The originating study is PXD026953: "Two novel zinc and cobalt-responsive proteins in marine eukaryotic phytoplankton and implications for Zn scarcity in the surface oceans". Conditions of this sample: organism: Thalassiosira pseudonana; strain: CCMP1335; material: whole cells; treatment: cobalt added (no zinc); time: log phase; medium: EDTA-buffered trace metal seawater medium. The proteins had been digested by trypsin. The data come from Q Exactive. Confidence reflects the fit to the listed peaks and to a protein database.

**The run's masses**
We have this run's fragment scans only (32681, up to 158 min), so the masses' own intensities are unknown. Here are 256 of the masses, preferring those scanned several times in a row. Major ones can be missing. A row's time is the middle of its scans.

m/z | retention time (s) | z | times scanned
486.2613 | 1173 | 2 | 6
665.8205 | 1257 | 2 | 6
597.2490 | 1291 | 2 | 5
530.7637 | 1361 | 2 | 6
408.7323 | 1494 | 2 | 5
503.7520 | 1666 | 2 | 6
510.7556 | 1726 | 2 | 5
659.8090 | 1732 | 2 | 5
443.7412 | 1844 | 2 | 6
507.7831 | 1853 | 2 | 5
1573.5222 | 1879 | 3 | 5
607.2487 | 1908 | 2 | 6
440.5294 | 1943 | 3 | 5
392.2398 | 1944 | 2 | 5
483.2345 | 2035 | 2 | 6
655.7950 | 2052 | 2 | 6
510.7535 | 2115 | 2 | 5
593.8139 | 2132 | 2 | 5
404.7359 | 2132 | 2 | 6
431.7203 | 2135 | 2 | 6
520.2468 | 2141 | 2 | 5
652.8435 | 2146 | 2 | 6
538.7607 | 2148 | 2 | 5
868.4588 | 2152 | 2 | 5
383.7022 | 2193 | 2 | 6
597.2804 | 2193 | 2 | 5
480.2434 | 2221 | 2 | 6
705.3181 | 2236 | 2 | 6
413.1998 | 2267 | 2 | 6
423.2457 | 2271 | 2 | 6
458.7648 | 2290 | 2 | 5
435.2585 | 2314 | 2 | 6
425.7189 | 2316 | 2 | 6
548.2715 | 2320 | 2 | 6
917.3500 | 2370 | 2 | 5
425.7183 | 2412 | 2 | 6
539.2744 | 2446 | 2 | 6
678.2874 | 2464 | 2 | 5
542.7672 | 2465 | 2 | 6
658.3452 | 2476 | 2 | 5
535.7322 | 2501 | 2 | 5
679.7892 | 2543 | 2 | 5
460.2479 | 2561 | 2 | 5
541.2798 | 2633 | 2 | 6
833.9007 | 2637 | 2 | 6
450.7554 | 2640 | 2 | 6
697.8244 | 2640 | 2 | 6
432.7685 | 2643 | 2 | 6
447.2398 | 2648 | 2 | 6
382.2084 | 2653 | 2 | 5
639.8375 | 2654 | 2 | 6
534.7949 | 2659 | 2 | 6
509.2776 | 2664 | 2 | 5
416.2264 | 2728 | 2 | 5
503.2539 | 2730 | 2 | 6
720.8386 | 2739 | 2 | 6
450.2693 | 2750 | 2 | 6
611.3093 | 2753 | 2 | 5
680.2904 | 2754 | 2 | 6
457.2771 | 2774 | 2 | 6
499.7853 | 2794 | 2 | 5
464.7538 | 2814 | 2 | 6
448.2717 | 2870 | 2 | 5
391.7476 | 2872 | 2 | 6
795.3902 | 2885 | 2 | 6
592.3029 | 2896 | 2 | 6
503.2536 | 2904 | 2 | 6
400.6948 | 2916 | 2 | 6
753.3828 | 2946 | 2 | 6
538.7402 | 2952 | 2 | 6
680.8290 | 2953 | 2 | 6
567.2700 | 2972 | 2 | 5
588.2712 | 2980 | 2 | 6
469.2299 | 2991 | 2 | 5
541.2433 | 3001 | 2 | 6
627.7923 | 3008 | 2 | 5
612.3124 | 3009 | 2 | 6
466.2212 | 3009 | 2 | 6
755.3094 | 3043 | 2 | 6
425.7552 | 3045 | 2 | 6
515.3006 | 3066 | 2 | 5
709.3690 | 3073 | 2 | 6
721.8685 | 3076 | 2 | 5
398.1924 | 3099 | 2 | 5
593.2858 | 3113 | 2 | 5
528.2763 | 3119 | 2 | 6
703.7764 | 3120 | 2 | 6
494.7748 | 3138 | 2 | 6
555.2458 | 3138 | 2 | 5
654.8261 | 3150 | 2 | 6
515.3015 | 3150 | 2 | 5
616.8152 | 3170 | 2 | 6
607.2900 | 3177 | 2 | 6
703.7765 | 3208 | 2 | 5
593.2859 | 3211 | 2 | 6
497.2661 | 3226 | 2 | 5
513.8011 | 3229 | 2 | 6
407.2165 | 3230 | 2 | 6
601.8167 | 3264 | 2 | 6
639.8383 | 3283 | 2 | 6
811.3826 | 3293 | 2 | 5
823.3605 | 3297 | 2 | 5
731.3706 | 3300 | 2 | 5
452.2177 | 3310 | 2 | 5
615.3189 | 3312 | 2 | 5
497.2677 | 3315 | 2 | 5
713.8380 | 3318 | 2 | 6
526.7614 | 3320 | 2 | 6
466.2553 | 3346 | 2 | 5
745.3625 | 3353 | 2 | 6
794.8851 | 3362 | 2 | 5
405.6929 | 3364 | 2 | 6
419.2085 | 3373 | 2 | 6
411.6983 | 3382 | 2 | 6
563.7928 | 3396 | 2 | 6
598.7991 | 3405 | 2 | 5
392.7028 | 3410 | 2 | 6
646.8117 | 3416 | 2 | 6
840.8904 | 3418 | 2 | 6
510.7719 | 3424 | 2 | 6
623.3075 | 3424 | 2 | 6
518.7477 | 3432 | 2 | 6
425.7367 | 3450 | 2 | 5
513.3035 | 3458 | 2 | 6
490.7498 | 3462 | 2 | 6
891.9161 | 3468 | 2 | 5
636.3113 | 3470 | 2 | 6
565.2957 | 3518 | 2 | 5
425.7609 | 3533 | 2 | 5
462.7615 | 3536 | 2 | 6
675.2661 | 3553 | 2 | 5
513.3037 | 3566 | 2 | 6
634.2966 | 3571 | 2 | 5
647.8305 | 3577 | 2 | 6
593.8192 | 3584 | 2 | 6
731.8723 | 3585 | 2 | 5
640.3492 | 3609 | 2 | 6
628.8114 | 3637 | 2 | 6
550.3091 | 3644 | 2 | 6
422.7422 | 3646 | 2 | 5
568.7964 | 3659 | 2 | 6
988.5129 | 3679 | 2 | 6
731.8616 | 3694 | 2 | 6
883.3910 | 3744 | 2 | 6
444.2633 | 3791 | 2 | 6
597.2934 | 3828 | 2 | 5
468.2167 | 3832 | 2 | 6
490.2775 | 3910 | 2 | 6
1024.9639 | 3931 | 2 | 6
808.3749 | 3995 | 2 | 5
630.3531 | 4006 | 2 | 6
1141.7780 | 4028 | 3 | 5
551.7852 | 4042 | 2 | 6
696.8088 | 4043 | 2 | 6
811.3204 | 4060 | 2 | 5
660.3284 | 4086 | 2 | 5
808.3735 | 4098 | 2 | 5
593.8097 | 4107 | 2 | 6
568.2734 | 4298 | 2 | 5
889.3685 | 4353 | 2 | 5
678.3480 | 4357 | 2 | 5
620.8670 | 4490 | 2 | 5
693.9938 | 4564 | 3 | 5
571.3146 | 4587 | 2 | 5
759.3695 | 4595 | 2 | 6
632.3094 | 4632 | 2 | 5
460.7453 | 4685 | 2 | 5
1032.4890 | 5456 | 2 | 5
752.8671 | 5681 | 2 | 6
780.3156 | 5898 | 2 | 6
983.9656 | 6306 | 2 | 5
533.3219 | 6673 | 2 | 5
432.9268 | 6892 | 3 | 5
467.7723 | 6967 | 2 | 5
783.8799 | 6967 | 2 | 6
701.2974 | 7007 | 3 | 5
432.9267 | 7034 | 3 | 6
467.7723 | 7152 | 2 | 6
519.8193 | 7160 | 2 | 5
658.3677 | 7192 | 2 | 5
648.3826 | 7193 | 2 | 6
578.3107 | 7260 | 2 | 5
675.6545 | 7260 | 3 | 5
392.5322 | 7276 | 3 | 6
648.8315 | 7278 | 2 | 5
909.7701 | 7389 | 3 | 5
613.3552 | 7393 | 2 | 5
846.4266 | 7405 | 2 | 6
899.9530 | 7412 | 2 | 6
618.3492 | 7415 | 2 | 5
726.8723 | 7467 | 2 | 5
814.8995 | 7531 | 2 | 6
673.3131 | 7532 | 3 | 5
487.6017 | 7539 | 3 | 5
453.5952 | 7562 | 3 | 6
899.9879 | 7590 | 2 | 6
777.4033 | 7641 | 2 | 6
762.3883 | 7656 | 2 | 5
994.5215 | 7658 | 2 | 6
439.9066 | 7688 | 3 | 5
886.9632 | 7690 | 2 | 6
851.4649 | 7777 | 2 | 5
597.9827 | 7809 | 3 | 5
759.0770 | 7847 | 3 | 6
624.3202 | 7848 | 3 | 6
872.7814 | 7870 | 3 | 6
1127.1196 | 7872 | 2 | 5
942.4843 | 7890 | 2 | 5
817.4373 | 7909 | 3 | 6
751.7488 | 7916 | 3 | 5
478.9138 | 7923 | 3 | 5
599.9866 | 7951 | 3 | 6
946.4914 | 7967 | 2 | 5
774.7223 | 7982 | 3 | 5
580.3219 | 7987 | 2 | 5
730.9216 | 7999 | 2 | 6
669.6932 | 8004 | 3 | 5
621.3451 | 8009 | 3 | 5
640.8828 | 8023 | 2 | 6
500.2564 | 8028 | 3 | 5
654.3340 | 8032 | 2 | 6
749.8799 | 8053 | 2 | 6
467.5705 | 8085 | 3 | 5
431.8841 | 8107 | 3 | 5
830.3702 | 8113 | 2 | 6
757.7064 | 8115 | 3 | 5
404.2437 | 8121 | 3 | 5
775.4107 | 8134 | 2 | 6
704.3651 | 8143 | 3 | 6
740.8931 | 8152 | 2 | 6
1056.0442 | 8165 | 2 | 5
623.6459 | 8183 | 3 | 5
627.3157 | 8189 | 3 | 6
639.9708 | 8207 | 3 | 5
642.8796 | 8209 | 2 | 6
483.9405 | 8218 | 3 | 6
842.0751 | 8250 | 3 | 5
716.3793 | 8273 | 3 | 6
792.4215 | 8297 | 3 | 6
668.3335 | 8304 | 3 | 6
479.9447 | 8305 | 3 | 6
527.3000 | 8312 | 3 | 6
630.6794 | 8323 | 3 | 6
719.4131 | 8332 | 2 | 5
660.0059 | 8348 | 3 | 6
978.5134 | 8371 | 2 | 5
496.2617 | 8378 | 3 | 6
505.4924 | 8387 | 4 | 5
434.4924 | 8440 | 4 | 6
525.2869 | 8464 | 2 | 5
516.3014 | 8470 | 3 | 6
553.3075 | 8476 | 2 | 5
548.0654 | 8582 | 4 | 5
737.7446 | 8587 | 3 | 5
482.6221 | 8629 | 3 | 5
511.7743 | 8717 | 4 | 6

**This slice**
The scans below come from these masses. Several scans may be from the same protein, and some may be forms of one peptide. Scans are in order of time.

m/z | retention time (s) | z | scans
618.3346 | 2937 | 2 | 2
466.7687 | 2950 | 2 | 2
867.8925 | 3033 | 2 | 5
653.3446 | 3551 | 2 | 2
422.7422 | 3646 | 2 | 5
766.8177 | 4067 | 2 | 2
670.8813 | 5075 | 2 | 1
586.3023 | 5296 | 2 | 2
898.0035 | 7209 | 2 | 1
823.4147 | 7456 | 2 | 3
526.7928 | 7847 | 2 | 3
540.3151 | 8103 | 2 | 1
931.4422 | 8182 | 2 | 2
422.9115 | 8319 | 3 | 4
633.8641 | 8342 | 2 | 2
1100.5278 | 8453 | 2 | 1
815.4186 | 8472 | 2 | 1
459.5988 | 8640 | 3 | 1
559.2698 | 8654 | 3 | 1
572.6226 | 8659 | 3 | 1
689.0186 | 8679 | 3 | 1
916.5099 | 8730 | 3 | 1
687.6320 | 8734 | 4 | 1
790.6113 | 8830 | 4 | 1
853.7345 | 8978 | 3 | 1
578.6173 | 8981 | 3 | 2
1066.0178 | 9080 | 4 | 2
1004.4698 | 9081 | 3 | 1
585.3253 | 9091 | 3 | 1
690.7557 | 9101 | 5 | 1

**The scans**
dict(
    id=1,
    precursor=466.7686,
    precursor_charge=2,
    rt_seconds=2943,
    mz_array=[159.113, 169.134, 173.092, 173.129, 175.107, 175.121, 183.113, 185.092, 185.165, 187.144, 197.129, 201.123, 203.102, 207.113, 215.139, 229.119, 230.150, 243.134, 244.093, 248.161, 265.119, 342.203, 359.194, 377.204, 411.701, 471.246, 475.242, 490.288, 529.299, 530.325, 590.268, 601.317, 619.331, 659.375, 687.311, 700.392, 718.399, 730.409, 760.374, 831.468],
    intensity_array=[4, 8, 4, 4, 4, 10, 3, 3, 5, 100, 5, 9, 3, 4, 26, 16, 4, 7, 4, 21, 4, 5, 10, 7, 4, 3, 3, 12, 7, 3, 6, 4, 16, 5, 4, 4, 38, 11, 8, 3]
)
Peptide matches:
  TLVEIETK (0.99)
Protein: CobW C-terminal domain-containing protein (THAPSDRAFT_3054, B8BW41, Thalassiosira pseudonana)
Fragment assignments: 248.161 (y(2)+), 377.204 (y(3)+), 490.288 (y(4)+), 619.331 (y(5)+), 718.399 (y(6)+), 215.139 (b(2)+), 230.150 (y(2)-H2O+), 359.194 (y(3)-H2O+), 601.317 (y(5)-H2O+), 700.392 (y(6)-H2O+), 197.129 (b(2)-H2O+), 187.144 (a(2)+), 201.123 (int. VE-CO), 229.119 (int. VE), 243.134 (int. EI), 342.203 (int. LVE), 471.246 (int. VEIE)

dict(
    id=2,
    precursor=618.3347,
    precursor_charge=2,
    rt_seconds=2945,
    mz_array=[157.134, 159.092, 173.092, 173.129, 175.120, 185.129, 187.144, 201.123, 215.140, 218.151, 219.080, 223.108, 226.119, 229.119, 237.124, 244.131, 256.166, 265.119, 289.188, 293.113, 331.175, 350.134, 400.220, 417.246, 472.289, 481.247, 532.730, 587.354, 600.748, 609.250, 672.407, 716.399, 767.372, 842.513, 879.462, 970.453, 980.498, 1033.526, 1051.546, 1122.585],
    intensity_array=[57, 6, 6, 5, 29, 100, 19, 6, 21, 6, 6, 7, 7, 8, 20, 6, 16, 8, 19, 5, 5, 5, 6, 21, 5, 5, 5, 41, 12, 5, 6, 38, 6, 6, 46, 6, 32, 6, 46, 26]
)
Peptide matches:
  IAATYEGIQAAK (0.99)
Protein: Transaldolase (TAL1_1, B8BVA0, Thalassiosira pseudonana)
Fragment assignments: 218.151 (y(2)+), 289.188 (y(3)+), 417.246 (y(4)+), 587.354 (y(6)+), 716.399 (y(7)+), 879.462 (y(8)+), 980.498 (y(9)+), 1051.546 (y(10)+), 1122.585 (y(11)+), 185.129 (b(2)+), 256.166 (b(3)+), 201.123 (y(2)-NH3+), 400.220 (y(4)-NH3+), 1033.526 (y(10)-H2O+), 157.134 (a(2)+), 173.092 (int. AT), 226.119 (int. AAT-H2O), 237.124 (int. TY-CO), 244.131 (int. AAT), 265.119 (int. TY), 293.113 (int. YE), 350.134 (int. YEG)

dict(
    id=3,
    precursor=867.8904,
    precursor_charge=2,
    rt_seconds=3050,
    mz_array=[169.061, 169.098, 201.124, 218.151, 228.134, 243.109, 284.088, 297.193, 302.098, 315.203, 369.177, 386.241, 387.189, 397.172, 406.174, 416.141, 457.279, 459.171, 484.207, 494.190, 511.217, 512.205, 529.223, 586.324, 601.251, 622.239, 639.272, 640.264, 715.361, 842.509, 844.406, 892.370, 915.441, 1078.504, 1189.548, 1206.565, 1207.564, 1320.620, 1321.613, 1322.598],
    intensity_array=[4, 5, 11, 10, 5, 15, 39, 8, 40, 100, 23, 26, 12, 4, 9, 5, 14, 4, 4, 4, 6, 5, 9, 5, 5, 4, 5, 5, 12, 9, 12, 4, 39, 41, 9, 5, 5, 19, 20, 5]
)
Peptide matches:
  EGDINQYAEEEAAPAK (0.99)
Protein: Urea transporter (THAPSDRAFT_24250, B8C8U3, Thalassiosira pseudonana)
Fragment assignments: 218.151 (y(2)+), 315.203 (y(3)+), 386.241 (y(4)+), 457.279 (y(5)+), 586.324 (y(6)+), 715.361 (y(7)+), 844.406 (y(8)+), 915.441 (y(9)+), 1078.504 (y(10)+), 1206.565 (y(11)+), 1320.620 (y(12)+), 302.098 (b(3)+), 529.223 (b(5)+), 201.124 (y(2)-NH3+), 297.193 (y(3)-H2O+), 1189.548 (y(11)-NH3+), 169.061 (b(2)-H2O+), 284.088 (b(3)-H2O+), 397.172 (b(4)-H2O+), 511.217 (b(5)-H2O+), 512.205 (b(5)-NH3+), 639.272 (b(6)-H2O+), 640.264 (b(6)-NH3+), 169.098 (int. AP), 228.134 (int. IN), 243.109 (int. NQ), 369.177 (int. EAAP), 406.174 (int. NQY), 459.171 (int. AEEE), 1207.564 (y(11)+ 13C), 1321.613 (y(12)+ 13C)

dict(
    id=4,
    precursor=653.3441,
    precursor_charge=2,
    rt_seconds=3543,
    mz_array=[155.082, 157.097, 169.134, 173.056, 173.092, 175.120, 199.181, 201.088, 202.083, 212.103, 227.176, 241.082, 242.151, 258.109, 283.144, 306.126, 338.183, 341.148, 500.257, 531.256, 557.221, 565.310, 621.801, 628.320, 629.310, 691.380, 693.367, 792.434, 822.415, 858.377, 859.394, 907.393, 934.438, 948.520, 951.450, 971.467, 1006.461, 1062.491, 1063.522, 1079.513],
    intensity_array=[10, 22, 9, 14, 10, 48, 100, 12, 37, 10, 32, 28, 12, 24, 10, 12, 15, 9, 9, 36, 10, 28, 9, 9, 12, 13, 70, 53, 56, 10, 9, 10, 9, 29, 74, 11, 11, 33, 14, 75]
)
Peptide matches:
  LIQEEGANLYR (0.99)
Protein: CobW C-terminal domain-containing protein (THAPSDRAFT_3054, B8BW41, Thalassiosira pseudonana)
Fragment assignments: 175.120 (y(1)+), 338.183 (y(2)+), 565.310 (y(4)+), 693.367 (y(6)+), 822.415 (y(7)+), 951.450 (y(8)+), 1079.513 (y(9)+), 227.176 (b(2)+), 1062.491 (y(9)-NH3+), 531.256 (y(9)-H2O++), 199.181 (a(2)+), 242.151 (int. IQ), 258.109 (int. QE)

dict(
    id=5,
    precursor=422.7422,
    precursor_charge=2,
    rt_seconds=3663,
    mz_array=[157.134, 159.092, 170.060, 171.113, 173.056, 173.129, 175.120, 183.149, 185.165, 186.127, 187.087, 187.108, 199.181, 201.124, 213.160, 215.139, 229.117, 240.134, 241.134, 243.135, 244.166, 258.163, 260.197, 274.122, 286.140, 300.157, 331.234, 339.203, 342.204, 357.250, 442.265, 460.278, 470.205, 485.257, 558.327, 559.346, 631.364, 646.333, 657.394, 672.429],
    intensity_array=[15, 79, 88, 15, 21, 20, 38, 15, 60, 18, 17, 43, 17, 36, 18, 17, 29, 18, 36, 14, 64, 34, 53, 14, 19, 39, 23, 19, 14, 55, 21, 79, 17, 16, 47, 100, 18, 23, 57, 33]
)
Peptide matches:
  GDLVEALK (0.98)
Protein: CobW C-terminal domain-containing protein (THAPSDRAFT_3054, B8BW41, Thalassiosira pseudonana)
Fragment assignments: 260.197 (y(2)+), 331.234 (y(3)+), 460.278 (y(4)+), 559.346 (y(5)+), 672.429 (y(6)+), 173.056 (b(2)+), 286.140 (b(3)+), 442.265 (y(4)-H2O+), 300.157 (int. VEA), 342.204 (int. LVE)

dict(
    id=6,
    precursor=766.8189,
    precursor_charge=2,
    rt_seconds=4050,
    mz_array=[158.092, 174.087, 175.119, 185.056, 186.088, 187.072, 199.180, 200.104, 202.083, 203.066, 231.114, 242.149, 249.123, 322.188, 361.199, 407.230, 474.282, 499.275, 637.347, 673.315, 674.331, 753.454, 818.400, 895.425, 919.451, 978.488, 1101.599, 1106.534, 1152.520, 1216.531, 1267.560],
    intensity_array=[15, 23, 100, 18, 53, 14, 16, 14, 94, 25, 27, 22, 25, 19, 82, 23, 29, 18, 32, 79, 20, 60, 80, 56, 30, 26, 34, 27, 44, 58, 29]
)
Peptide matches:
  NSDSSM(+15.99)EEYIWR (0.99)
Protein: Small ribosomal subunit protein uS2 (RSP1, B8BYG9, Thalassiosira pseudonana)
Fragment assignments: 175.119 (y(1)+), 361.199 (y(2)+), 474.282 (y(3)+), 637.347 (y(4)+), 895.425 (y(6)+), 1216.531 (y(9)+), 202.083 (b(2)+), 158.092 (y(1)-NH3+), 1267.560 (y(10)-CH4SO+), 185.056 (b(2)-NH3+), 174.087 (a(2)+), 203.066 (int. SD)

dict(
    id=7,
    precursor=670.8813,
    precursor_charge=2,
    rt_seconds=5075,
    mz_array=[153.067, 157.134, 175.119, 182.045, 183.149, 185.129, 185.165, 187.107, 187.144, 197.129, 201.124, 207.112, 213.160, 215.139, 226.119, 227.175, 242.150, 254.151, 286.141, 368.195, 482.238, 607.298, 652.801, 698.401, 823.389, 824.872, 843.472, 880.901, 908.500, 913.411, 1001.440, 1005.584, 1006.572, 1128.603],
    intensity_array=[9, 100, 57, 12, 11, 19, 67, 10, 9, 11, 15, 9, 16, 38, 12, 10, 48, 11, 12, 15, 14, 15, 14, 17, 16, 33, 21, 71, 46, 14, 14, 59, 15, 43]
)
Peptide matches: no reliable match

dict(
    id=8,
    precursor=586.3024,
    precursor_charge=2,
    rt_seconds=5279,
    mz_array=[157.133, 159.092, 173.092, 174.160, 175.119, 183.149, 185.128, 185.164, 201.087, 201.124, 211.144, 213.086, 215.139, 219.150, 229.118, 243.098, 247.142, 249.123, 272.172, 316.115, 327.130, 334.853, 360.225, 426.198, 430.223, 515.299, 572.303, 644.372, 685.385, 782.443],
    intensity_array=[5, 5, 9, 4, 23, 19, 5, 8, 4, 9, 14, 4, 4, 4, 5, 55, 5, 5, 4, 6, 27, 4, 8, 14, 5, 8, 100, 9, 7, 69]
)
Peptide matches:
  (+42.01)-AEFPLPDNVK (0.99)
Protein: Uncharacterized protein (THAPSDRAFT_3481, B8BXX2, Thalassiosira pseudonana)
Fragment assignments: 360.225 (y(3)+), 572.303 (y(5)+), 685.385 (y(6)+), 782.443 (y(7)+), 243.098 (b(2)+), 183.149 (int. PL-CO), 211.144 (int. PL), 213.086 (int. PD), 327.130 (int. PDN), 426.198 (int. PDNV)

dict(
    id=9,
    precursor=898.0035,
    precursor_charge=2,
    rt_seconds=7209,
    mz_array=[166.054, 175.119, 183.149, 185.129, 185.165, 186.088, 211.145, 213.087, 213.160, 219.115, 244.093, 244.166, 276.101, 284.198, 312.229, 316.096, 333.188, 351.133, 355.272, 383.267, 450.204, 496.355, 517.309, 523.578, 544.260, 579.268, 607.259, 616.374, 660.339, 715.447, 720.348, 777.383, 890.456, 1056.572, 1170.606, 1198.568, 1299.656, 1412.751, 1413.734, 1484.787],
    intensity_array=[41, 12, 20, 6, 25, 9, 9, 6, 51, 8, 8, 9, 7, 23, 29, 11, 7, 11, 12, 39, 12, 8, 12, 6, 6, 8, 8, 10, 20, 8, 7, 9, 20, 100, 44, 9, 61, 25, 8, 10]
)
Peptide matches:
  VIVAIENPEDVVAISAR (0.99)
Protein: Small ribosomal subunit protein uS2 (RSP1, B8BYG9, Thalassiosira pseudonana)
Fragment assignments: 175.119 (y(1)+), 333.188 (y(3)+), 517.309 (y(5)+), 616.374 (y(6)+), 715.447 (y(7)+), 1056.572 (y(10)+), 1170.606 (y(11)+), 1299.656 (y(12)+), 1412.751 (y(13)+), 213.160 (b(2)+), 312.229 (b(3)+), 383.267 (b(4)+), 496.355 (b(5)+), 185.165 (a(2)+), 355.272 (a(4)+), 185.129 (int. AI), 244.093 (int. EN), 284.198 (int. IVA)

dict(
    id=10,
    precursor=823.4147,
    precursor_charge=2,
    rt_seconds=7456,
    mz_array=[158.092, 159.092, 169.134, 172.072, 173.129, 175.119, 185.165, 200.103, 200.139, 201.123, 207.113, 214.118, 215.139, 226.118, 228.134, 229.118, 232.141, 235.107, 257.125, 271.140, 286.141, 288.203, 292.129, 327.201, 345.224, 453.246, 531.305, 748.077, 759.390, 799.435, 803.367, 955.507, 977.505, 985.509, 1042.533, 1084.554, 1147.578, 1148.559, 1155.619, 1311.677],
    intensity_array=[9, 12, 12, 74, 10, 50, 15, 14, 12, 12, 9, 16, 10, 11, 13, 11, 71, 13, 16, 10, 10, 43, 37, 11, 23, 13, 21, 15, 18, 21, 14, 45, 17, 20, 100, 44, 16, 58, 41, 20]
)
Peptide matches:
  GNVNLEM(+15.99)LNNWIGR (0.90)
Protein: CobW C-terminal domain-containing protein (THAPSDRAFT_3054, B8BW41, Thalassiosira pseudonana)
Fragment assignments: 175.119 (y(1)+), 232.141 (y(2)+), 345.224 (y(3)+), 531.305 (y(4)+), 759.390 (y(6)+), 1148.559 (y(9)+), 172.072 (b(2)+), 271.140 (b(3)+), 158.092 (y(1)-NH3+), 955.507 (y(8)-CH4SO+), 1084.554 (y(9)-CH4SO+), 1311.677 (y(11)-CH4SO+), 327.201 (int. VNL), 159.092 (imm(W))

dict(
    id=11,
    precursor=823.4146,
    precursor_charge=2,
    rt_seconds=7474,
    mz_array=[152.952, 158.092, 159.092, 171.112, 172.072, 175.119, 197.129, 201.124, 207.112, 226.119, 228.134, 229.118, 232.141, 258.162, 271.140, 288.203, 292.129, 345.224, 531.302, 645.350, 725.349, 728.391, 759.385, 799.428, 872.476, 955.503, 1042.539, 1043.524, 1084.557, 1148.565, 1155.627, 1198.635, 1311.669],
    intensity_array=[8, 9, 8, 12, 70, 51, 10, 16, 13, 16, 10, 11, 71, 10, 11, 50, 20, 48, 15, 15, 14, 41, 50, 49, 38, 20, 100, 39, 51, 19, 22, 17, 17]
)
Same precursor as scan 10 and at about the same time. Shared peaks include scan 10's b(2)+, b(3)+, y(1)+, y(2)+, y(3)+, y(4)+, y(6)+ and y(9)+.
Peptide matches:
  GNVNLEM(+15.99)LNNWIGR (0.90)
Protein: CobW C-terminal domain-containing protein (THAPSDRAFT_3054, B8BW41, Thalassiosira pseudonana)
Fragment assignments: 175.119 (y(1)+), 232.141 (y(2)+), 345.224 (y(3)+), 531.302 (y(4)+), 645.350 (y(5)+), 759.385 (y(6)+), 872.476 (y(7)+), 1148.565 (y(9)+), 172.072 (b(2)+), 271.140 (b(3)+), 158.092 (y(1)-NH3+), 1084.557 (y(9)-CH4SO+), 171.112 (int. IG), 228.134 (int. NL), 159.092 (imm(W))

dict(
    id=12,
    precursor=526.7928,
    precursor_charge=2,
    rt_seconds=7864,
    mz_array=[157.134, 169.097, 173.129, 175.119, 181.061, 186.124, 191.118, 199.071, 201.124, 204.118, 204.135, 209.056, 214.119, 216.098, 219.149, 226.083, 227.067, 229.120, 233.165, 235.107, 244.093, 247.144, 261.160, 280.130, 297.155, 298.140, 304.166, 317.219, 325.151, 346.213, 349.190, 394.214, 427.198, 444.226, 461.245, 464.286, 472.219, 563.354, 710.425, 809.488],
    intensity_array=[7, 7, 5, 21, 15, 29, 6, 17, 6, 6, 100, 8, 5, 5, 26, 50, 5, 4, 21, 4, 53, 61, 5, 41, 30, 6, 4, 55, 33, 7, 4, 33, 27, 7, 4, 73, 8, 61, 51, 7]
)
Peptide matches:
  ENVFVFIGK (0.99)
Protein: CobW C-terminal domain-containing protein (THAPSDRAFT_3054, B8BW41, Thalassiosira pseudonana)
Fragment assignments: 204.135 (y(2)+), 317.219 (y(3)+), 464.286 (y(4)+), 563.354 (y(5)+), 710.425 (y(6)+), 809.488 (y(7)+), 244.093 (b(2)+), 186.124 (y(2)-H2O+), 226.083 (b(2)-H2O+), 227.067 (b(2)-NH3+), 325.151 (b(3)-H2O+), 472.219 (b(4)-H2O+), 216.098 (a(2)+), 214.119 (int. NV), 219.149 (int. VF-CO), 233.165 (int. FI-CO), 247.144 (int. VF), 261.160 (int. FI), 346.213 (int. VFV), 394.214 (int. FVF)

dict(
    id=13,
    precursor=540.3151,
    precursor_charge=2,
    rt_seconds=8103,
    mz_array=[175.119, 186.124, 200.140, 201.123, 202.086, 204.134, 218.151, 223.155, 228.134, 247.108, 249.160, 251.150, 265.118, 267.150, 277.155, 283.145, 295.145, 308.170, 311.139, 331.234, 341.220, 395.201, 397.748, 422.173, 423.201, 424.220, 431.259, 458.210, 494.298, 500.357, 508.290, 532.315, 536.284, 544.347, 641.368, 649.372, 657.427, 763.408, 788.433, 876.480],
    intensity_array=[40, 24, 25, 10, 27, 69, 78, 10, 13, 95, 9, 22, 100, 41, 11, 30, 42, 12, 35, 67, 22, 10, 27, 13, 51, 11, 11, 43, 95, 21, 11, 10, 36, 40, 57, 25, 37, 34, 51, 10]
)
Peptide matches:
  DGLHILNIGK (0.99)
Protein: Small ribosomal subunit protein uS2 (RSP1, B8BYG9, Thalassiosira pseudonana)
Fragment assignments: 204.134 (y(2)+), 431.259 (y(4)+), 544.347 (y(5)+), 657.427 (y(6)+), 397.748 (y(7)++), 423.201 (b(4)+), 536.284 (b(5)+), 649.372 (b(6)+), 763.408 (b(7)+), 876.480 (b(8)+), 186.124 (y(2)-H2O+), 395.201 (a(4)+), 508.290 (a(5)+), 308.170 (int. GLH), 341.220 (int. ILN)

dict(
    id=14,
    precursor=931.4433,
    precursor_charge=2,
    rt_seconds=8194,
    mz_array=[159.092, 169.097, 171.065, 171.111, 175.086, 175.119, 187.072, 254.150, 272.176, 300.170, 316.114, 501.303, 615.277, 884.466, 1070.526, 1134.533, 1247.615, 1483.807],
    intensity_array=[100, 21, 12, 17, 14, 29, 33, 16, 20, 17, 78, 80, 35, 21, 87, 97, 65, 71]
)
Peptide matches:
  DAEWLLGEWNM(+15.99)PSAVK (0.90)
Protein: L-lactate dehydrogenase (THAPSDRAFT_3353, B8BXJ5, Thalassiosira pseudonana)
Fragment assignments: 501.303 (y(5)+), 1134.533 (y(10)+), 1247.615 (y(11)+), 187.072 (b(2)+), 316.114 (b(3)+), 615.277 (b(5)+), 884.466 (y(8)-CH4SO+), 1070.526 (y(10)-CH4SO+), 171.111 (int. LG), 272.176 (int. WL-CO), 300.170 (int. WL), 159.092 (imm(W))

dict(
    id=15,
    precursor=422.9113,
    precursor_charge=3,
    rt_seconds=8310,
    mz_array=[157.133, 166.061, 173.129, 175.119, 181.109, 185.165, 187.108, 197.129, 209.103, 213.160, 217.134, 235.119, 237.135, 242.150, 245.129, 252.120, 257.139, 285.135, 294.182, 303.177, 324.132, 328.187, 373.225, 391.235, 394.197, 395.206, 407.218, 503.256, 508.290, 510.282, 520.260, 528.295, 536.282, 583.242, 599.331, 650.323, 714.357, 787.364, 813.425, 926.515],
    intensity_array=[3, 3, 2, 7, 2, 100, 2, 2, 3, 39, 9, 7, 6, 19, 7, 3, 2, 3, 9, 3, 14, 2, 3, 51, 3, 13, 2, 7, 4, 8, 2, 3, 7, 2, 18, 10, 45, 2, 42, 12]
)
Peptide matches:
  GAIVLVDAHPFK (0.99)
Protein: 40S ribosomal protein S8 (RS8, B8CB96, Thalassiosira pseudonana)
Fragment assignments: 294.182 (y(2)+), 391.235 (y(3)+), 528.295 (y(4)+), 599.331 (y(5)+), 714.357 (y(6)+), 813.425 (y(7)+), 407.218 (y(7)++), 926.515 (y(8)+), 242.150 (b(3)+), 373.225 (y(3)-H2O+), 510.282 (y(4)-H2O+), 181.109 (int. AH-CO), 185.165 (int. IV-CO), 209.103 (int. AH), 213.160 (int. IV), 217.134 (int. PF-CO), 235.119 (int. HP), 245.129 (int. PF), 324.132 (int. DAH), 328.187 (int. LVD)

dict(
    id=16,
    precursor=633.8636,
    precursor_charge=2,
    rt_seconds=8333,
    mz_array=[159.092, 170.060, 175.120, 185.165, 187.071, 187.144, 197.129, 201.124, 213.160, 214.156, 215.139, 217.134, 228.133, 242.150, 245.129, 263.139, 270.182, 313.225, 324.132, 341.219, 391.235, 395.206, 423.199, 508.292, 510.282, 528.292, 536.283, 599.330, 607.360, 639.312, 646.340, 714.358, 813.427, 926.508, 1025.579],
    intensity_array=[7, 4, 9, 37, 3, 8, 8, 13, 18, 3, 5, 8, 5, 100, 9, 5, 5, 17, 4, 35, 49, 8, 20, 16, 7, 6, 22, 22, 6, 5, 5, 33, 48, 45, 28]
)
The same neutral mass as scan 15, at another charge and at about the same time. Shared peaks include that scan's b(3)+, y(3)+, y(4)+, y(5)+, y(6)+, y(7)+ and y(8)+.
Peptide matches:
  GAIVLVDAHPFK (0.99)
Protein: 40S ribosomal protein S8 (RS8, B8CB96, Thalassiosira pseudonana)
Fragment assignments: 391.235 (y(3)+), 528.292 (y(4)+), 599.330 (y(5)+), 714.358 (y(6)+), 813.427 (y(7)+), 926.508 (y(8)+), 1025.579 (y(9)+), 242.150 (b(3)+), 341.219 (b(4)+), 510.282 (y(4)-H2O+), 214.156 (a(3)+), 313.225 (a(4)+), 185.165 (int. IV-CO), 187.071 (int. DA), 213.160 (int. IV), 217.134 (int. PF-CO), 245.129 (int. PF), 324.132 (int. DAH), 423.199 (int. VDAH)

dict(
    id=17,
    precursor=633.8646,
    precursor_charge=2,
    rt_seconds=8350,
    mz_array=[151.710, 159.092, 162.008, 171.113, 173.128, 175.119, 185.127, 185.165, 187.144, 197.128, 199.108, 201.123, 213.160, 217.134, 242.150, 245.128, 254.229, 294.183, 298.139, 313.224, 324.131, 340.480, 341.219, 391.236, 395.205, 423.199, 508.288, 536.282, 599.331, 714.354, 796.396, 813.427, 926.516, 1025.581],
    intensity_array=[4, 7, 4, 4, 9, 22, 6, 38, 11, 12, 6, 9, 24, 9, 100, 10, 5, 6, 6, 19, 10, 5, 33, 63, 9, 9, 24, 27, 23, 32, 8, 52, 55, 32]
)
The same precursor as scan 16 and at about the same time. Recurring here: that scan's b(3)+, b(4)+, y(3)+, y(5)+, y(6)+, y(7)+, y(8)+ and y(9)+.
Peptide matches:
  GAIVLVDAHPFK (0.99)
Protein: 40S ribosomal protein S8 (RS8, B8CB96, Thalassiosira pseudonana)
Fragment assignments: 294.183 (y(2)+), 391.236 (y(3)+), 599.331 (y(5)+), 714.354 (y(6)+), 813.427 (y(7)+), 926.516 (y(8)+), 1025.581 (y(9)+), 242.150 (b(3)+), 341.219 (b(4)+), 796.396 (y(7)-NH3+), 313.224 (a(4)+), 185.127 (int. AI), 185.165 (int. IV-CO), 213.160 (int. IV), 217.134 (int. PF-CO), 245.128 (int. PF), 324.131 (int. DAH), 423.199 (int. VDAH)

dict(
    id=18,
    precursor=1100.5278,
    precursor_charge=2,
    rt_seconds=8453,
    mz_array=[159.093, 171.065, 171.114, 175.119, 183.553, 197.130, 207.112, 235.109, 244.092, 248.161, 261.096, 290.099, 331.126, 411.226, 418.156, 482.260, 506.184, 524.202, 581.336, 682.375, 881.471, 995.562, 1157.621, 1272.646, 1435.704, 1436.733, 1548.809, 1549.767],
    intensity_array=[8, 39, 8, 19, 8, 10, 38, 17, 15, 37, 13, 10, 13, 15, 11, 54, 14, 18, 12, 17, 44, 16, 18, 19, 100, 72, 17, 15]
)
Peptide matches:
  AYSSDQIYDYLAQTVAYTK (0.99)
Protein: Urea transporter (THAPSDRAFT_24250, B8C8U3, Thalassiosira pseudonana)
Fragment assignments: 248.161 (y(2)+), 411.226 (y(3)+), 482.260 (y(4)+), 581.336 (y(5)+), 682.375 (y(6)+), 881.471 (y(8)+), 1157.621 (y(10)+), 1272.646 (y(11)+), 1435.704 (y(12)+), 1548.809 (y(13)+), 235.109 (b(2)+), 524.202 (b(5)+), 506.184 (b(5)-H2O+), 207.112 (a(2)+), 171.114 (int. VA), 244.092 (int. DQ), 290.099 (int. SSD), 331.126 (int. SDQ), 418.156 (int. SSDQ)

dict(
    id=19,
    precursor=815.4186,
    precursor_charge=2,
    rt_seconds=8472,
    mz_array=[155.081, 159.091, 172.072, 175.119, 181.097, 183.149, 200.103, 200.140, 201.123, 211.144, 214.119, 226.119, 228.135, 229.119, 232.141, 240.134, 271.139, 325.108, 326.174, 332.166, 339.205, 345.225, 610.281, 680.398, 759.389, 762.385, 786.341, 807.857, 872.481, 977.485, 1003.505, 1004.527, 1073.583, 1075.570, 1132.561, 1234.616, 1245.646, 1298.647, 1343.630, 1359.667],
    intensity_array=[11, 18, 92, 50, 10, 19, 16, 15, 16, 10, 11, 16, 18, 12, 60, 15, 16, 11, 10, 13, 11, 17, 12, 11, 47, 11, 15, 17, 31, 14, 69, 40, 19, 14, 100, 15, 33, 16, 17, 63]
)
Compared with scan 11, this peptide measures about 15.99 Da lighter. Shared peaks include scan 11's b(2)+, b(3)+, y(1)+, y(2)+, y(3)+, y(6)+ and y(7)+. Shifted by that mass: scan 11's y(9)+ to 1132.561.
Peptide matches:
  GNVNLEMLNNWIGR (0.90)
Protein: CobW C-terminal domain-containing protein (THAPSDRAFT_3054, B8BW41, Thalassiosira pseudonana)
Fragment assignments: 175.119 (y(1)+), 232.141 (y(2)+), 345.225 (y(3)+), 759.389 (y(6)+), 872.481 (y(7)+), 1003.505 (y(8)+), 1132.561 (y(9)+), 1245.646 (y(10)+), 1359.667 (y(11)+), 172.072 (b(2)+), 271.139 (b(3)+), 610.281 (b(6)-NH3+), 200.140 (int. NL-CO), 214.119 (int. NV), 228.135 (int. NL), 159.091 (imm(W))

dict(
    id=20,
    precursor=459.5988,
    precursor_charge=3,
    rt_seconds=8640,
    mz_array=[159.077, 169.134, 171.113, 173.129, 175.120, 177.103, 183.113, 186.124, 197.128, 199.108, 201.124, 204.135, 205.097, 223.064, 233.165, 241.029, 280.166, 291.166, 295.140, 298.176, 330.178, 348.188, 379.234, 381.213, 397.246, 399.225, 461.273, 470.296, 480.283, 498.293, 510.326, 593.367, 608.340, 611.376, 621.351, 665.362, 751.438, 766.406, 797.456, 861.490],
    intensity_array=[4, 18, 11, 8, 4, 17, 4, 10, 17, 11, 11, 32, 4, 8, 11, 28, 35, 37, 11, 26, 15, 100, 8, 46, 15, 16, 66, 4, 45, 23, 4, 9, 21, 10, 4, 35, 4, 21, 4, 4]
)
Peptide matches:
  TPVTVLTGFLGSGK (0.99)
Protein: CobW C-terminal domain-containing protein (THAPSDRAFT_3054, B8BW41, Thalassiosira pseudonana)
Fragment assignments: 204.135 (y(2)+), 291.166 (y(3)+), 348.188 (y(4)+), 461.273 (y(5)+), 608.340 (y(6)+), 665.362 (y(7)+), 766.406 (y(8)+), 199.108 (b(2)+), 298.176 (b(3)+), 399.225 (b(4)+), 498.293 (b(5)+), 611.376 (b(6)+), 186.124 (y(2)-H2O+), 330.178 (y(4)-H2O+), 861.490 (y(9)-H2O+), 280.166 (b(3)-H2O+), 381.213 (b(4)-H2O+), 480.283 (b(5)-H2O+), 593.367 (b(6)-H2O+), 751.438 (b(8)-H2O+), 171.113 (a(2)+), 470.296 (a(5)+), 159.077 (int. TG), 169.134 (int. PV-CO), 173.129 (int. VT-CO), 177.103 (int. GF-CO), 183.113 (int. VT-H2O), 197.128 (int. PV), 201.124 (int. VT), 205.097 (int. GF), 397.246 (int. PVTV), 510.326 (int. PVTVL)

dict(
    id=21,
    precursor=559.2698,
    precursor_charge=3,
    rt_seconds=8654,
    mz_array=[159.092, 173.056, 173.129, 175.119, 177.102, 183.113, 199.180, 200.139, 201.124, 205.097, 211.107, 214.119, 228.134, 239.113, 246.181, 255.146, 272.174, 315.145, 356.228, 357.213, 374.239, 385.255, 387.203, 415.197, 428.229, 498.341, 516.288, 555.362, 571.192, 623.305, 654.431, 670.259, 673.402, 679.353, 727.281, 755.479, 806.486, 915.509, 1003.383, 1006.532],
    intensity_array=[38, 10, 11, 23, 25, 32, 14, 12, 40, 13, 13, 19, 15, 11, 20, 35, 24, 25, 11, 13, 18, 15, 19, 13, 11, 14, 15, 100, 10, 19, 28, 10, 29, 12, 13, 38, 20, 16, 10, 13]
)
Peptide matches:
  DGC(+57.02)THVGFELWQVK (0.99)
Protein: Calreticulin-like protein (THAPSDRAFT_34810, B8C4G1, Thalassiosira pseudonana)
Fragment assignments: 246.181 (y(2)+), 374.239 (y(3)+), 673.402 (y(5)+), 1006.532 (y(8)+), 173.056 (b(2)+), 571.192 (b(5)+), 670.259 (b(6)+), 727.281 (b(7)+), 1003.383 (b(9)+), 356.228 (y(3)-H2O+), 357.213 (y(3)-NH3+), 428.229 (int. LWQ), 159.092 (imm(W))
Likely interfering peptide: EVGFVNLC(+57.02)TVGLLPR, 3+, precursor 558.64. Ions: 175.119 (y(1)+), 385.255 (y(3)+), 498.341 (y(4)+), 555.362 (y(5)+), 654.431 (y(6)+), 755.479 (y(7)+), 915.509 (y(8)+)

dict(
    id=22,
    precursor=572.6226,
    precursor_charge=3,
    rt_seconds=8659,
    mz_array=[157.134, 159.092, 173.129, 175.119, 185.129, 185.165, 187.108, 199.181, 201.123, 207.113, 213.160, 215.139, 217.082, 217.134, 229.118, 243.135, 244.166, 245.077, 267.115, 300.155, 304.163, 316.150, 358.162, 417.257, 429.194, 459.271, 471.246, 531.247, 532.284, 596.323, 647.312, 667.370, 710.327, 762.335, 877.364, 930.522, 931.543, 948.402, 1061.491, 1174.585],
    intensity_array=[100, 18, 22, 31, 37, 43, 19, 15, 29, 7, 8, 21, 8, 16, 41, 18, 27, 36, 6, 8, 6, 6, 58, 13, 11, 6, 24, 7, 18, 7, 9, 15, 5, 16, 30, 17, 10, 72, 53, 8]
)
Peptide matches:
  AILDELLADDDDNKR (0.99)
Protein: HisD, histidinol dehydrogenase (THAPS_269935, B5YLM0, Thalassiosira pseudonana)
Fragment assignments: 175.119 (y(1)+), 417.257 (y(3)+), 532.284 (y(4)+), 647.312 (y(5)+), 762.335 (y(6)+), 877.364 (y(7)+), 948.402 (y(8)+), 1061.491 (y(9)+), 531.247 (y(9)++), 185.129 (b(2)+), 157.134 (a(2)+), 201.123 (int. LD-CO), 215.139 (int. EL-CO), 217.082 (int. DE-CO), 229.118 (int. LD), 243.135 (int. EL), 245.077 (int. DE), 300.155 (int. LAD), 358.162 (int. LDE), 471.246 (int. ILDE)

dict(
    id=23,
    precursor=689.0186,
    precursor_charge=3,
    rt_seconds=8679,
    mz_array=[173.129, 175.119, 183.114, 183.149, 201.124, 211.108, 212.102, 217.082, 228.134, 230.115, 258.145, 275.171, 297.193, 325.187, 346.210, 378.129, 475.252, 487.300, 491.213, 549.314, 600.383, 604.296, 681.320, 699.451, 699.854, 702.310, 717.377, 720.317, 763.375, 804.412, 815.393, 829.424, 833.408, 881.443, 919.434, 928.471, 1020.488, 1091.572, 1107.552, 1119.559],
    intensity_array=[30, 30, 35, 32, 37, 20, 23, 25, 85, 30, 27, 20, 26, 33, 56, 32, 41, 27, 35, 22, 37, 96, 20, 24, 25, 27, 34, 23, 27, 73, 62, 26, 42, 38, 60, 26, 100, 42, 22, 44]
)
Peptide matches:
  AGTLFDDIIVTDSLEEAQK (0.99)
Protein: Calreticulin-like protein (THAPSDRAFT_34810, B8C4G1, Thalassiosira pseudonana)
Fragment assignments: 275.171 (y(2)+), 346.210 (y(3)+), 475.252 (y(4)+), 604.296 (y(5)+), 717.377 (y(6)+), 804.412 (y(7)+), 919.434 (y(8)+), 1020.488 (y(9)+), 1119.559 (y(10)+), 230.115 (b(3)+), 720.317 (b(7)+), 833.408 (b(8)+), 258.145 (y(2)-NH3+), 212.102 (b(3)-H2O+), 325.187 (b(4)-H2O+), 702.310 (b(7)-H2O+), 815.393 (b(8)-H2O+), 928.471 (b(9)-H2O+), 173.129 (int. VT-CO), 183.114 (int. VT-H2O), 201.124 (int. VT), 217.082 (int. TD), 378.129 (int. FDD), 491.213 (int. LFDD)

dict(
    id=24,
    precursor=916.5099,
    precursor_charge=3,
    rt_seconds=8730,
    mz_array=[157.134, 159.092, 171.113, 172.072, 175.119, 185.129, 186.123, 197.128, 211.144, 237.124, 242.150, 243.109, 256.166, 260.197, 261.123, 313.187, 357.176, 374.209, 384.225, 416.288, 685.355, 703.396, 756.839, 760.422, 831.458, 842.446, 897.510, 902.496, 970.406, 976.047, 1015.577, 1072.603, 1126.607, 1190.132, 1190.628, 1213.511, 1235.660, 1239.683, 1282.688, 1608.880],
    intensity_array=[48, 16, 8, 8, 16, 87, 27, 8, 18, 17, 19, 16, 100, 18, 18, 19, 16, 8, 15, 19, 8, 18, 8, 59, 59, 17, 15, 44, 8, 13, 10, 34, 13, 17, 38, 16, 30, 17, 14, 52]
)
Peptide matches:
  ALALGADSVGVGKPYLYGLAAGGTEGVIK (0.90)
Protein: L-lactate dehydrogenase (THAPSDRAFT_3353, B8BXJ5, Thalassiosira pseudonana)
Fragment assignments: 260.197 (y(2)+), 416.288 (y(4)+), 703.396 (y(7)+), 760.422 (y(8)+), 831.458 (y(9)+), 902.496 (y(10)+), 1015.577 (y(11)+), 1072.603 (y(12)+), 1235.660 (y(13)+), 1608.880 (y(16)+), 1190.132 (y(25)++), 185.129 (b(2)+), 256.166 (b(3)+), 157.134 (a(2)+), 171.113 (int. LG), 186.123 (int. GK), 242.150 (int. ALG), 261.123 (int. PY), 313.187 (int. ALGA), 357.176 (int. LGAD), 374.209 (int. PYL), 1190.628 (y(25)++ 13C)

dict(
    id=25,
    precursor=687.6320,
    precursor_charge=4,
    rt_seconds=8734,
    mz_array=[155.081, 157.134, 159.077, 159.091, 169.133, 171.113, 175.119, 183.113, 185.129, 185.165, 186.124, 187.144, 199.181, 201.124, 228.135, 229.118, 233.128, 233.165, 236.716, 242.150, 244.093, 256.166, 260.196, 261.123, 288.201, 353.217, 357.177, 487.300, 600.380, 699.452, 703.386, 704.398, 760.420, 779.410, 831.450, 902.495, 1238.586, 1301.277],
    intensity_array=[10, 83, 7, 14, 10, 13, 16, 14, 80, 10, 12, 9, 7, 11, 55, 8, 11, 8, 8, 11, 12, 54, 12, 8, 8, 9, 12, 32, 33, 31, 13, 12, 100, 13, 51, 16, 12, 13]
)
Same neutral mass as scan 24, at another charge and at about the same time. Shared peaks include scan 24's b(2)+, b(3)+, y(2)+, y(7)+, y(8)+, y(9)+ and y(10)+.
Peptide matches:
  ALALGADSVGVGKPYLYGLAAGGTEGVIK (0.90)
Protein: L-lactate dehydrogenase (THAPSDRAFT_3353, B8BXJ5, Thalassiosira pseudonana)
Fragment assignments: 260.196 (y(2)+), 703.386 (y(7)+), 760.420 (y(8)+), 831.450 (y(9)+), 902.495 (y(10)+), 185.129 (b(2)+), 256.166 (b(3)+), 157.134 (a(2)+), 159.077 (int. GT), 171.113 (int. LG), 186.124 (int. GK), 233.128 (int. PY-CO), 242.150 (int. ALG), 244.093 (int. GAD), 261.123 (int. PY), 357.177 (int. LGAD)

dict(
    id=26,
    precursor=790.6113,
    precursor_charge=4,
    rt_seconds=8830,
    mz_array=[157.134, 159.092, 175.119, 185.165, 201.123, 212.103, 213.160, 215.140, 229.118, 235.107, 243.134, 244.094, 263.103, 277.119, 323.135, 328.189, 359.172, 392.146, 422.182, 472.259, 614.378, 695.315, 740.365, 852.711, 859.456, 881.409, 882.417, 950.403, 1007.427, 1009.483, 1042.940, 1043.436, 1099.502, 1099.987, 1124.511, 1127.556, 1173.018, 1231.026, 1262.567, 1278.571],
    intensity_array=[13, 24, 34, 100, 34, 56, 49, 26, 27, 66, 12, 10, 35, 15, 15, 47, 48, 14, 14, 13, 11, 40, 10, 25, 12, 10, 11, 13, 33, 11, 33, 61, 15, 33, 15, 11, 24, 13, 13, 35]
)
Peptide matches:
  VLDFEPNFLADDQEHQHDQSVSSVSC(+57.02)R (0.90)
Protein: CobW C-terminal domain-containing protein (THAPSDRAFT_3054, B8BW41, Thalassiosira pseudonana)
Fragment assignments: 175.119 (y(1)+), 422.182 (y(3)+), 695.315 (y(6)+), 881.409 (y(8)+), 1009.483 (y(9)+), 1124.511 (y(10)+), 1007.427 (y(17)++), 1042.940 (y(18)++), 1173.018 (y(20)++), 1278.571 (y(22)++), 852.711 (y(22)+++), 213.160 (b(2)+), 328.189 (b(3)+), 185.165 (a(2)+), 201.123 (int. LD-CO), 212.103 (int. PN), 229.118 (int. LD), 235.107 (int. DF-CO), 244.094 (int. DQ), 263.103 (int. DF), 277.119 (int. FE), 359.172 (int. PNF), 392.146 (int. DFE), 472.259 (int. PNFL), 882.417 (y(8)+ 13C), 1043.436 (y(18)++ 13C)

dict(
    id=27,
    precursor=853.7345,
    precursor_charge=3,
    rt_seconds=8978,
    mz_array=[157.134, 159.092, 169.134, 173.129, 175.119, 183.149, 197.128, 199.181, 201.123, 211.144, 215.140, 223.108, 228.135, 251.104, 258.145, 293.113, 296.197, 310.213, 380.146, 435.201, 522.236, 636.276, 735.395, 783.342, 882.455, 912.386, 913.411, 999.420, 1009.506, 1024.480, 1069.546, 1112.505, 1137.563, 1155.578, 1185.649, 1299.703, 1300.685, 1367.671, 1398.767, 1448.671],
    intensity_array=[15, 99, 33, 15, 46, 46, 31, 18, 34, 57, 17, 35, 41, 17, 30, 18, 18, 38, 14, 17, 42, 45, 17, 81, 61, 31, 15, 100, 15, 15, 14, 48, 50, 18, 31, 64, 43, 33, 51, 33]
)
Peptide matches:
  ILGHQWFWSYEISEFNSC(+57.02)QK (0.99)
Protein: Cytochrome c oxidase subunit 2 (cox2, Q3S2A6, Thalassiosira pseudonana)
Fragment assignments: 435.201 (y(3)+), 522.236 (y(4)+), 636.276 (y(5)+), 783.342 (y(6)+), 912.386 (y(7)+), 999.420 (y(8)+), 1112.505 (y(9)+), 735.395 (b(6)+), 882.455 (b(7)+), 1155.578 (b(9)+), 258.145 (y(2)-NH3+), 1137.563 (b(9)-H2O+), 199.181 (a(2)+), 173.129 (int. IS-CO), 201.123 (int. IS), 223.108 (int. SY-CO), 251.104 (int. SY), 293.113 (int. YE), 380.146 (int. SYE), 159.092 (imm(W))

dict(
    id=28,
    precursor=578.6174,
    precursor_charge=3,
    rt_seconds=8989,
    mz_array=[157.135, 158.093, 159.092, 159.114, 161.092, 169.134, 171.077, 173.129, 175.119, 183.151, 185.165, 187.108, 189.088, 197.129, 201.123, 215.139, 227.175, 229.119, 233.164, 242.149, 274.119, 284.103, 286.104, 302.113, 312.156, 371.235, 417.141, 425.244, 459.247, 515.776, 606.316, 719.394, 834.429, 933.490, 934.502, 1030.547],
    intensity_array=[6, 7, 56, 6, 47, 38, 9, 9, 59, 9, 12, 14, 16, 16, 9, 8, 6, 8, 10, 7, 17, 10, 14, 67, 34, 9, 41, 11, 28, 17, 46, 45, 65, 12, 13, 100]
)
Peptide matches:
  TSDWDVPVDLFFHR (0.99)
Protein: Small ribosomal subunit protein uS2 (RSP1, B8BYG9, Thalassiosira pseudonana)
Fragment assignments: 175.119 (y(1)+), 459.247 (y(3)+), 606.316 (y(4)+), 719.394 (y(5)+), 834.429 (y(6)+), 933.490 (y(7)+), 1030.547 (y(8)+), 515.776 (y(8)++), 189.088 (b(2)+), 158.093 (y(1)-NH3+), 171.077 (b(2)-H2O+), 286.104 (b(3)-H2O+), 161.092 (a(2)+), 169.134 (int. VP-CO), 197.129 (int. VP), 201.123 (int. DL-CO), 229.119 (int. DL), 274.119 (int. DW-CO), 302.113 (int. DW), 312.156 (int. DVP), 417.141 (int. DWD), 159.092 (imm(W))

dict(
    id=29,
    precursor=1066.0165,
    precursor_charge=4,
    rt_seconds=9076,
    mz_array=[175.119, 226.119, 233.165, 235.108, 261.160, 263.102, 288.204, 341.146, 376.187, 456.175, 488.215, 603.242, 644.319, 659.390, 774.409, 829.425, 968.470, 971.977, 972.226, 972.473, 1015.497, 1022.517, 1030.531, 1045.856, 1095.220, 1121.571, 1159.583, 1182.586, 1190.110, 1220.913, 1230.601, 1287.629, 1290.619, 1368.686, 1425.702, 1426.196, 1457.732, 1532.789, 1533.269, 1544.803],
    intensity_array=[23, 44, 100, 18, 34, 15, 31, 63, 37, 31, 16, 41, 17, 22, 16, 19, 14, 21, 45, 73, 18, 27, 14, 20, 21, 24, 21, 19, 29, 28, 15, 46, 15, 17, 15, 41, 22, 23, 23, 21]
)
Peptide matches:
  FIDPQDFDFATLDENIHLVEQDLSGLGAEQQDKNELR via the M+1 peak (0.85)
  FIDPQDFDFATLDEN(+0.98)IHLVEQDLSGLGAEQQDKNELR (0.15)
A deamidated peptide is hard to tell from a heavier isotope of the unmodified one.
Protein: Urea transporter (THAPSDRAFT_24250, B8C8U3, Thalassiosira pseudonana)
Fragment assignments (top candidate): 175.119 (y(1)+), 288.204 (y(2)+), 659.390 (y(5)+), 774.409 (y(6)+), 1030.531 (y(8)+), 1159.583 (y(9)+), 1230.601 (y(10)+), 1287.629 (y(11)+), 644.319 (y(11)++), 1457.732 (y(13)+), 829.425 (y(15)++), 1015.497 (y(18)++), 1121.571 (y(20)++), 1190.110 (y(21)++), 1425.702 (y(25)++), 1532.789 (y(27)++), 1045.856 (y(28)+++), 971.977 (y(34)++++), 261.160 (b(2)+), 376.187 (b(3)+), 233.165 (a(2)+), 226.119 (int. PQ), 235.108 (int. DF-CO), 263.102 (int. DF), 341.146 (int. DPQ), 456.175 (int. DPQD), 488.215 (int. PQDF), 603.242 (int. PQDFD), 972.226 (y(34)++++ 13C), 972.473 (y(34)++++ 13C2), 1426.196 (y(25)++ 13C)

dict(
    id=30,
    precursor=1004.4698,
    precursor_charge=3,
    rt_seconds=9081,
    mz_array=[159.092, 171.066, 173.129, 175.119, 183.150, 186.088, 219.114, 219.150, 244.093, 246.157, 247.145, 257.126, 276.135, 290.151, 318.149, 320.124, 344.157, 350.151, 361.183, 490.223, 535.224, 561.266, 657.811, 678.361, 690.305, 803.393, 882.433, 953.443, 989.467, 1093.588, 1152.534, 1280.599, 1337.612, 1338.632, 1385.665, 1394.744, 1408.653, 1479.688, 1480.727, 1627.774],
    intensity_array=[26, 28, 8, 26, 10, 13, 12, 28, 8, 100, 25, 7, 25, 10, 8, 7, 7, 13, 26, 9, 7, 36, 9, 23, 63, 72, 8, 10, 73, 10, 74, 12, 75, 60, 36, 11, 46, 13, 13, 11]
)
Peptide matches:
  FVFQGVGM(+15.99)LFDGAFAAGQYWIEAEDAR (0.99)
Protein: CobW C-terminal domain-containing protein (THAPSDRAFT_3054, B8BW41, Thalassiosira pseudonana)
Fragment assignments: 175.119 (y(1)+), 246.157 (y(2)+), 361.183 (y(3)+), 490.223 (y(4)+), 561.266 (y(5)+), 690.305 (y(6)+), 803.393 (y(7)+), 989.467 (y(8)+), 1152.534 (y(9)+), 1280.599 (y(10)+), 1337.612 (y(11)+), 1408.653 (y(12)+), 1479.688 (y(13)+), 247.145 (b(2)+), 678.361 (b(6)+), 882.433 (b(8)+), 1385.665 (b(13)+), 344.157 (y(3)-NH3+), 219.150 (a(2)+), 186.088 (int. QG), 219.114 (int. AF), 244.093 (int. DGA), 257.126 (int. AGQ), 276.135 (int. FQ), 290.151 (int. AFA), 318.149 (int. GM(+15.99)L), 320.124 (int. FDG), 350.151 (int. YW), 159.092 (imm(W))

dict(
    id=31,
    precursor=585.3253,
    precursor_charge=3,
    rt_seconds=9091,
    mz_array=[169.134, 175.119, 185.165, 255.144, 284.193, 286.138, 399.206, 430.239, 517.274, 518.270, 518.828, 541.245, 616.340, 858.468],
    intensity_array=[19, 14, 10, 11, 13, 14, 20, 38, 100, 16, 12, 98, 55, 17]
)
Peptide matches:
  DGLPVMALVELVSSAPR (0.90)
Protein: V-type h-atpase subunit (THAPSDRAFT_262564, B8C360, Thalassiosira pseudonana)
Fragment assignments: 175.119 (y(1)+), 430.239 (y(4)+), 517.274 (y(5)+), 616.340 (y(6)+), 858.468 (y(8)+), 286.138 (b(3)+), 255.144 (y(2)-NH3+), 399.206 (int. PVMA)

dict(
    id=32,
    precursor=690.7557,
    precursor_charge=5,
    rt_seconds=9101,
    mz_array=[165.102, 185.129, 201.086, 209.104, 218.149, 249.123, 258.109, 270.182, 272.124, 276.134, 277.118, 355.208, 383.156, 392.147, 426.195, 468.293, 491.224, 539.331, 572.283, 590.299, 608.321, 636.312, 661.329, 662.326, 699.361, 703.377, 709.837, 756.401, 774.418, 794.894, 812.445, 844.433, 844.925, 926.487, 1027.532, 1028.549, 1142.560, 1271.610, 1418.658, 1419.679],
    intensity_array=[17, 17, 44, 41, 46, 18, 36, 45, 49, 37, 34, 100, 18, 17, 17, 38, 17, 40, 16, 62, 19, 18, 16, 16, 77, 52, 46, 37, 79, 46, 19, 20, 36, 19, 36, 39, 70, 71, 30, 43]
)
Peptide matches:
  FQGSAVLALQEAAEAYLVGLFEDTNLC(+57.02)AIHAK (0.99)
Protein: a variant or close relative of Histone H3 (THAPSDRAFT_29950, B8CC53, Thalassiosira pseudonana)
Fragment assignments: 218.149 (y(2)+), 355.208 (y(3)+), 468.293 (y(4)+), 539.331 (y(5)+), 699.361 (y(6)+), 812.445 (y(7)+), 926.487 (y(8)+), 1027.532 (y(9)+), 1142.560 (y(10)+), 1271.610 (y(11)+), 636.312 (y(11)++), 1418.658 (y(12)+), 709.837 (y(12)++), 794.894 (y(14)++), 844.433 (y(15)++), 276.134 (b(2)+), 491.224 (b(5)+), 590.299 (b(6)+), 703.377 (b(7)+), 774.418 (b(8)+), 572.283 (b(6)-H2O+), 756.401 (b(8)-H2O+), 185.129 (int. LA), 201.086 (int. EA), 209.104 (int. HA), 249.123 (int. FE-CO), 258.109 (int. QE), 270.182 (int. LVG), 272.124 (int. EAA), 277.118 (int. FE), 392.147 (int. FED)

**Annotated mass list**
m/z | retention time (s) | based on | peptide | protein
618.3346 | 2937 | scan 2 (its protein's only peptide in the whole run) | IAATYEGIQAAK | Transaldolase (B8BVA0) (rests on one peptide)
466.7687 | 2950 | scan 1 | TLVEIETK | CobW C-terminal domain-containing protein (B8BW41)
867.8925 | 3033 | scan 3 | EGDINQYAEEEAAPAK | Urea transporter (B8C8U3)
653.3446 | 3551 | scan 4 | LIQEEGANLYR | CobW C-terminal domain-containing protein (B8BW41)
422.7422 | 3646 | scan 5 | GDLVEALK | CobW C-terminal domain-containing protein (B8BW41)
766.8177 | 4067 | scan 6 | NSDSSM(+15.99)EEYIWR | RSP1
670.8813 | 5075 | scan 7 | unknown | -
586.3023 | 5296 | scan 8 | (+42.01)-AEFPLPDNVK | Uncharacterized protein (B8BXX2)
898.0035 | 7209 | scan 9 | VIVAIENPEDVVAISAR | RSP1
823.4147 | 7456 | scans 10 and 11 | GNVNLEM(+15.99)LNNWIGR | CobW C-terminal domain-containing protein (B8BW41)
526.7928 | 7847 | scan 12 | ENVFVFIGK | CobW C-terminal domain-containing protein (B8BW41)
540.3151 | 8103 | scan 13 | DGLHILNIGK | RSP1
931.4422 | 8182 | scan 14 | DAEWLLGEWNM(+15.99)PSAVK | L-lactate dehydrogenase (B8BXJ5)
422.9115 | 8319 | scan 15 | GAIVLVDAHPFK | RS8
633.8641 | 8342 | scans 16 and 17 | GAIVLVDAHPFK | RS8
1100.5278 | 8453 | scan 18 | AYSSDQIYDYLAQTVAYTK | Urea transporter (B8C8U3)
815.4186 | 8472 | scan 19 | GNVNLEMLNNWIGR | CobW C-terminal domain-containing protein (B8BW41)
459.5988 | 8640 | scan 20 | TPVTVLTGFLGSGK | CobW C-terminal domain-containing protein (B8BW41)
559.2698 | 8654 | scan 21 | DGC(+57.02)THVGFELWQVK | Calreticulin-like protein (B8C4G1)
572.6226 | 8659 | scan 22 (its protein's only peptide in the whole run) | AILDELLADDDDNKR | HisD, histidinol dehydrogenase (B5YLM0) (rests on one peptide)
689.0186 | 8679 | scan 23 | AGTLFDDIIVTDSLEEAQK | Calreticulin-like protein (B8C4G1)
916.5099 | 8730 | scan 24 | ALALGADSVGVGKPYLYGLAAGGTEGVIK | L-lactate dehydrogenase (B8BXJ5)
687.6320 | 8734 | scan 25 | ALALGADSVGVGKPYLYGLAAGGTEGVIK | L-lactate dehydrogenase (B8BXJ5)
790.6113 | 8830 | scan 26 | VLDFEPNFLADDQEHQHDQSVSSVSC(+57.02)R | CobW C-terminal domain-containing protein (B8BW41)
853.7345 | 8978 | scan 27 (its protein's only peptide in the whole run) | ILGHQWFWSYEISEFNSC(+57.02)QK | cox2 (rests on one peptide)
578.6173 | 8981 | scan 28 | TSDWDVPVDLFFHR | RSP1
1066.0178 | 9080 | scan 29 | FIDPQDFDFATLDENIHLVEQDLSGLGAEQQDKNELR via the M+1 peak | Urea transporter (B8C8U3)
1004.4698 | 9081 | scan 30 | FVFQGVGM(+15.99)LFDGAFAAGQYWIEAEDAR | CobW C-terminal domain-containing protein (B8BW41)
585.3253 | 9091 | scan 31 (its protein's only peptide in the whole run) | DGLPVMALVELVSSAPR | V-type h-atpase subunit (B8C360) (rests on one peptide)
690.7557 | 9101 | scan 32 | FQGSAVLALQEAAEAYLVGLFEDTNLC(+57.02)AIHAK | a variant or close relative of Histone H3 (B8CC53)

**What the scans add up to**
- Scans 1, 4, 5, 10, 11, 12, 19, 20, 26 and 30: 8 peptides of CobW C-terminal domain-containing protein (THAPSDRAFT_3054, B8BW41, Thalassiosira pseudonana). These scans cover residues 5-18, 74-81, 172-179, 213-239, 242-266 and 280-315 of its 391 residues.
- Scans 3, 18 and 29: 3 peptides of Urea transporter (THAPSDRAFT_24250, B8C8U3, Thalassiosira pseudonana). These scans cover residues 242-260, 561-597 and 678-693 of its 716 residues.
- Scans 6, 9, 13 and 28: 4 peptides of Small ribosomal subunit protein uS2 (RSP1, B8BYG9, Thalassiosira pseudonana). These scans cover residues 32-43, 47-56, 67-83 and 195-208 of its 243 residues.
- Scans 14, 24 and 25: 2 peptides of L-lactate dehydrogenase (THAPSDRAFT_3353, B8BXJ5, Thalassiosira pseudonana). These scans cover residues 264-279 and 346-374 of its 431 residues.
- Scans 21 and 23: 2 peptides of Calreticulin-like protein (THAPSDRAFT_34810, B8C4G1, Thalassiosira pseudonana). These scans cover residues 317-349 of its 376 residues.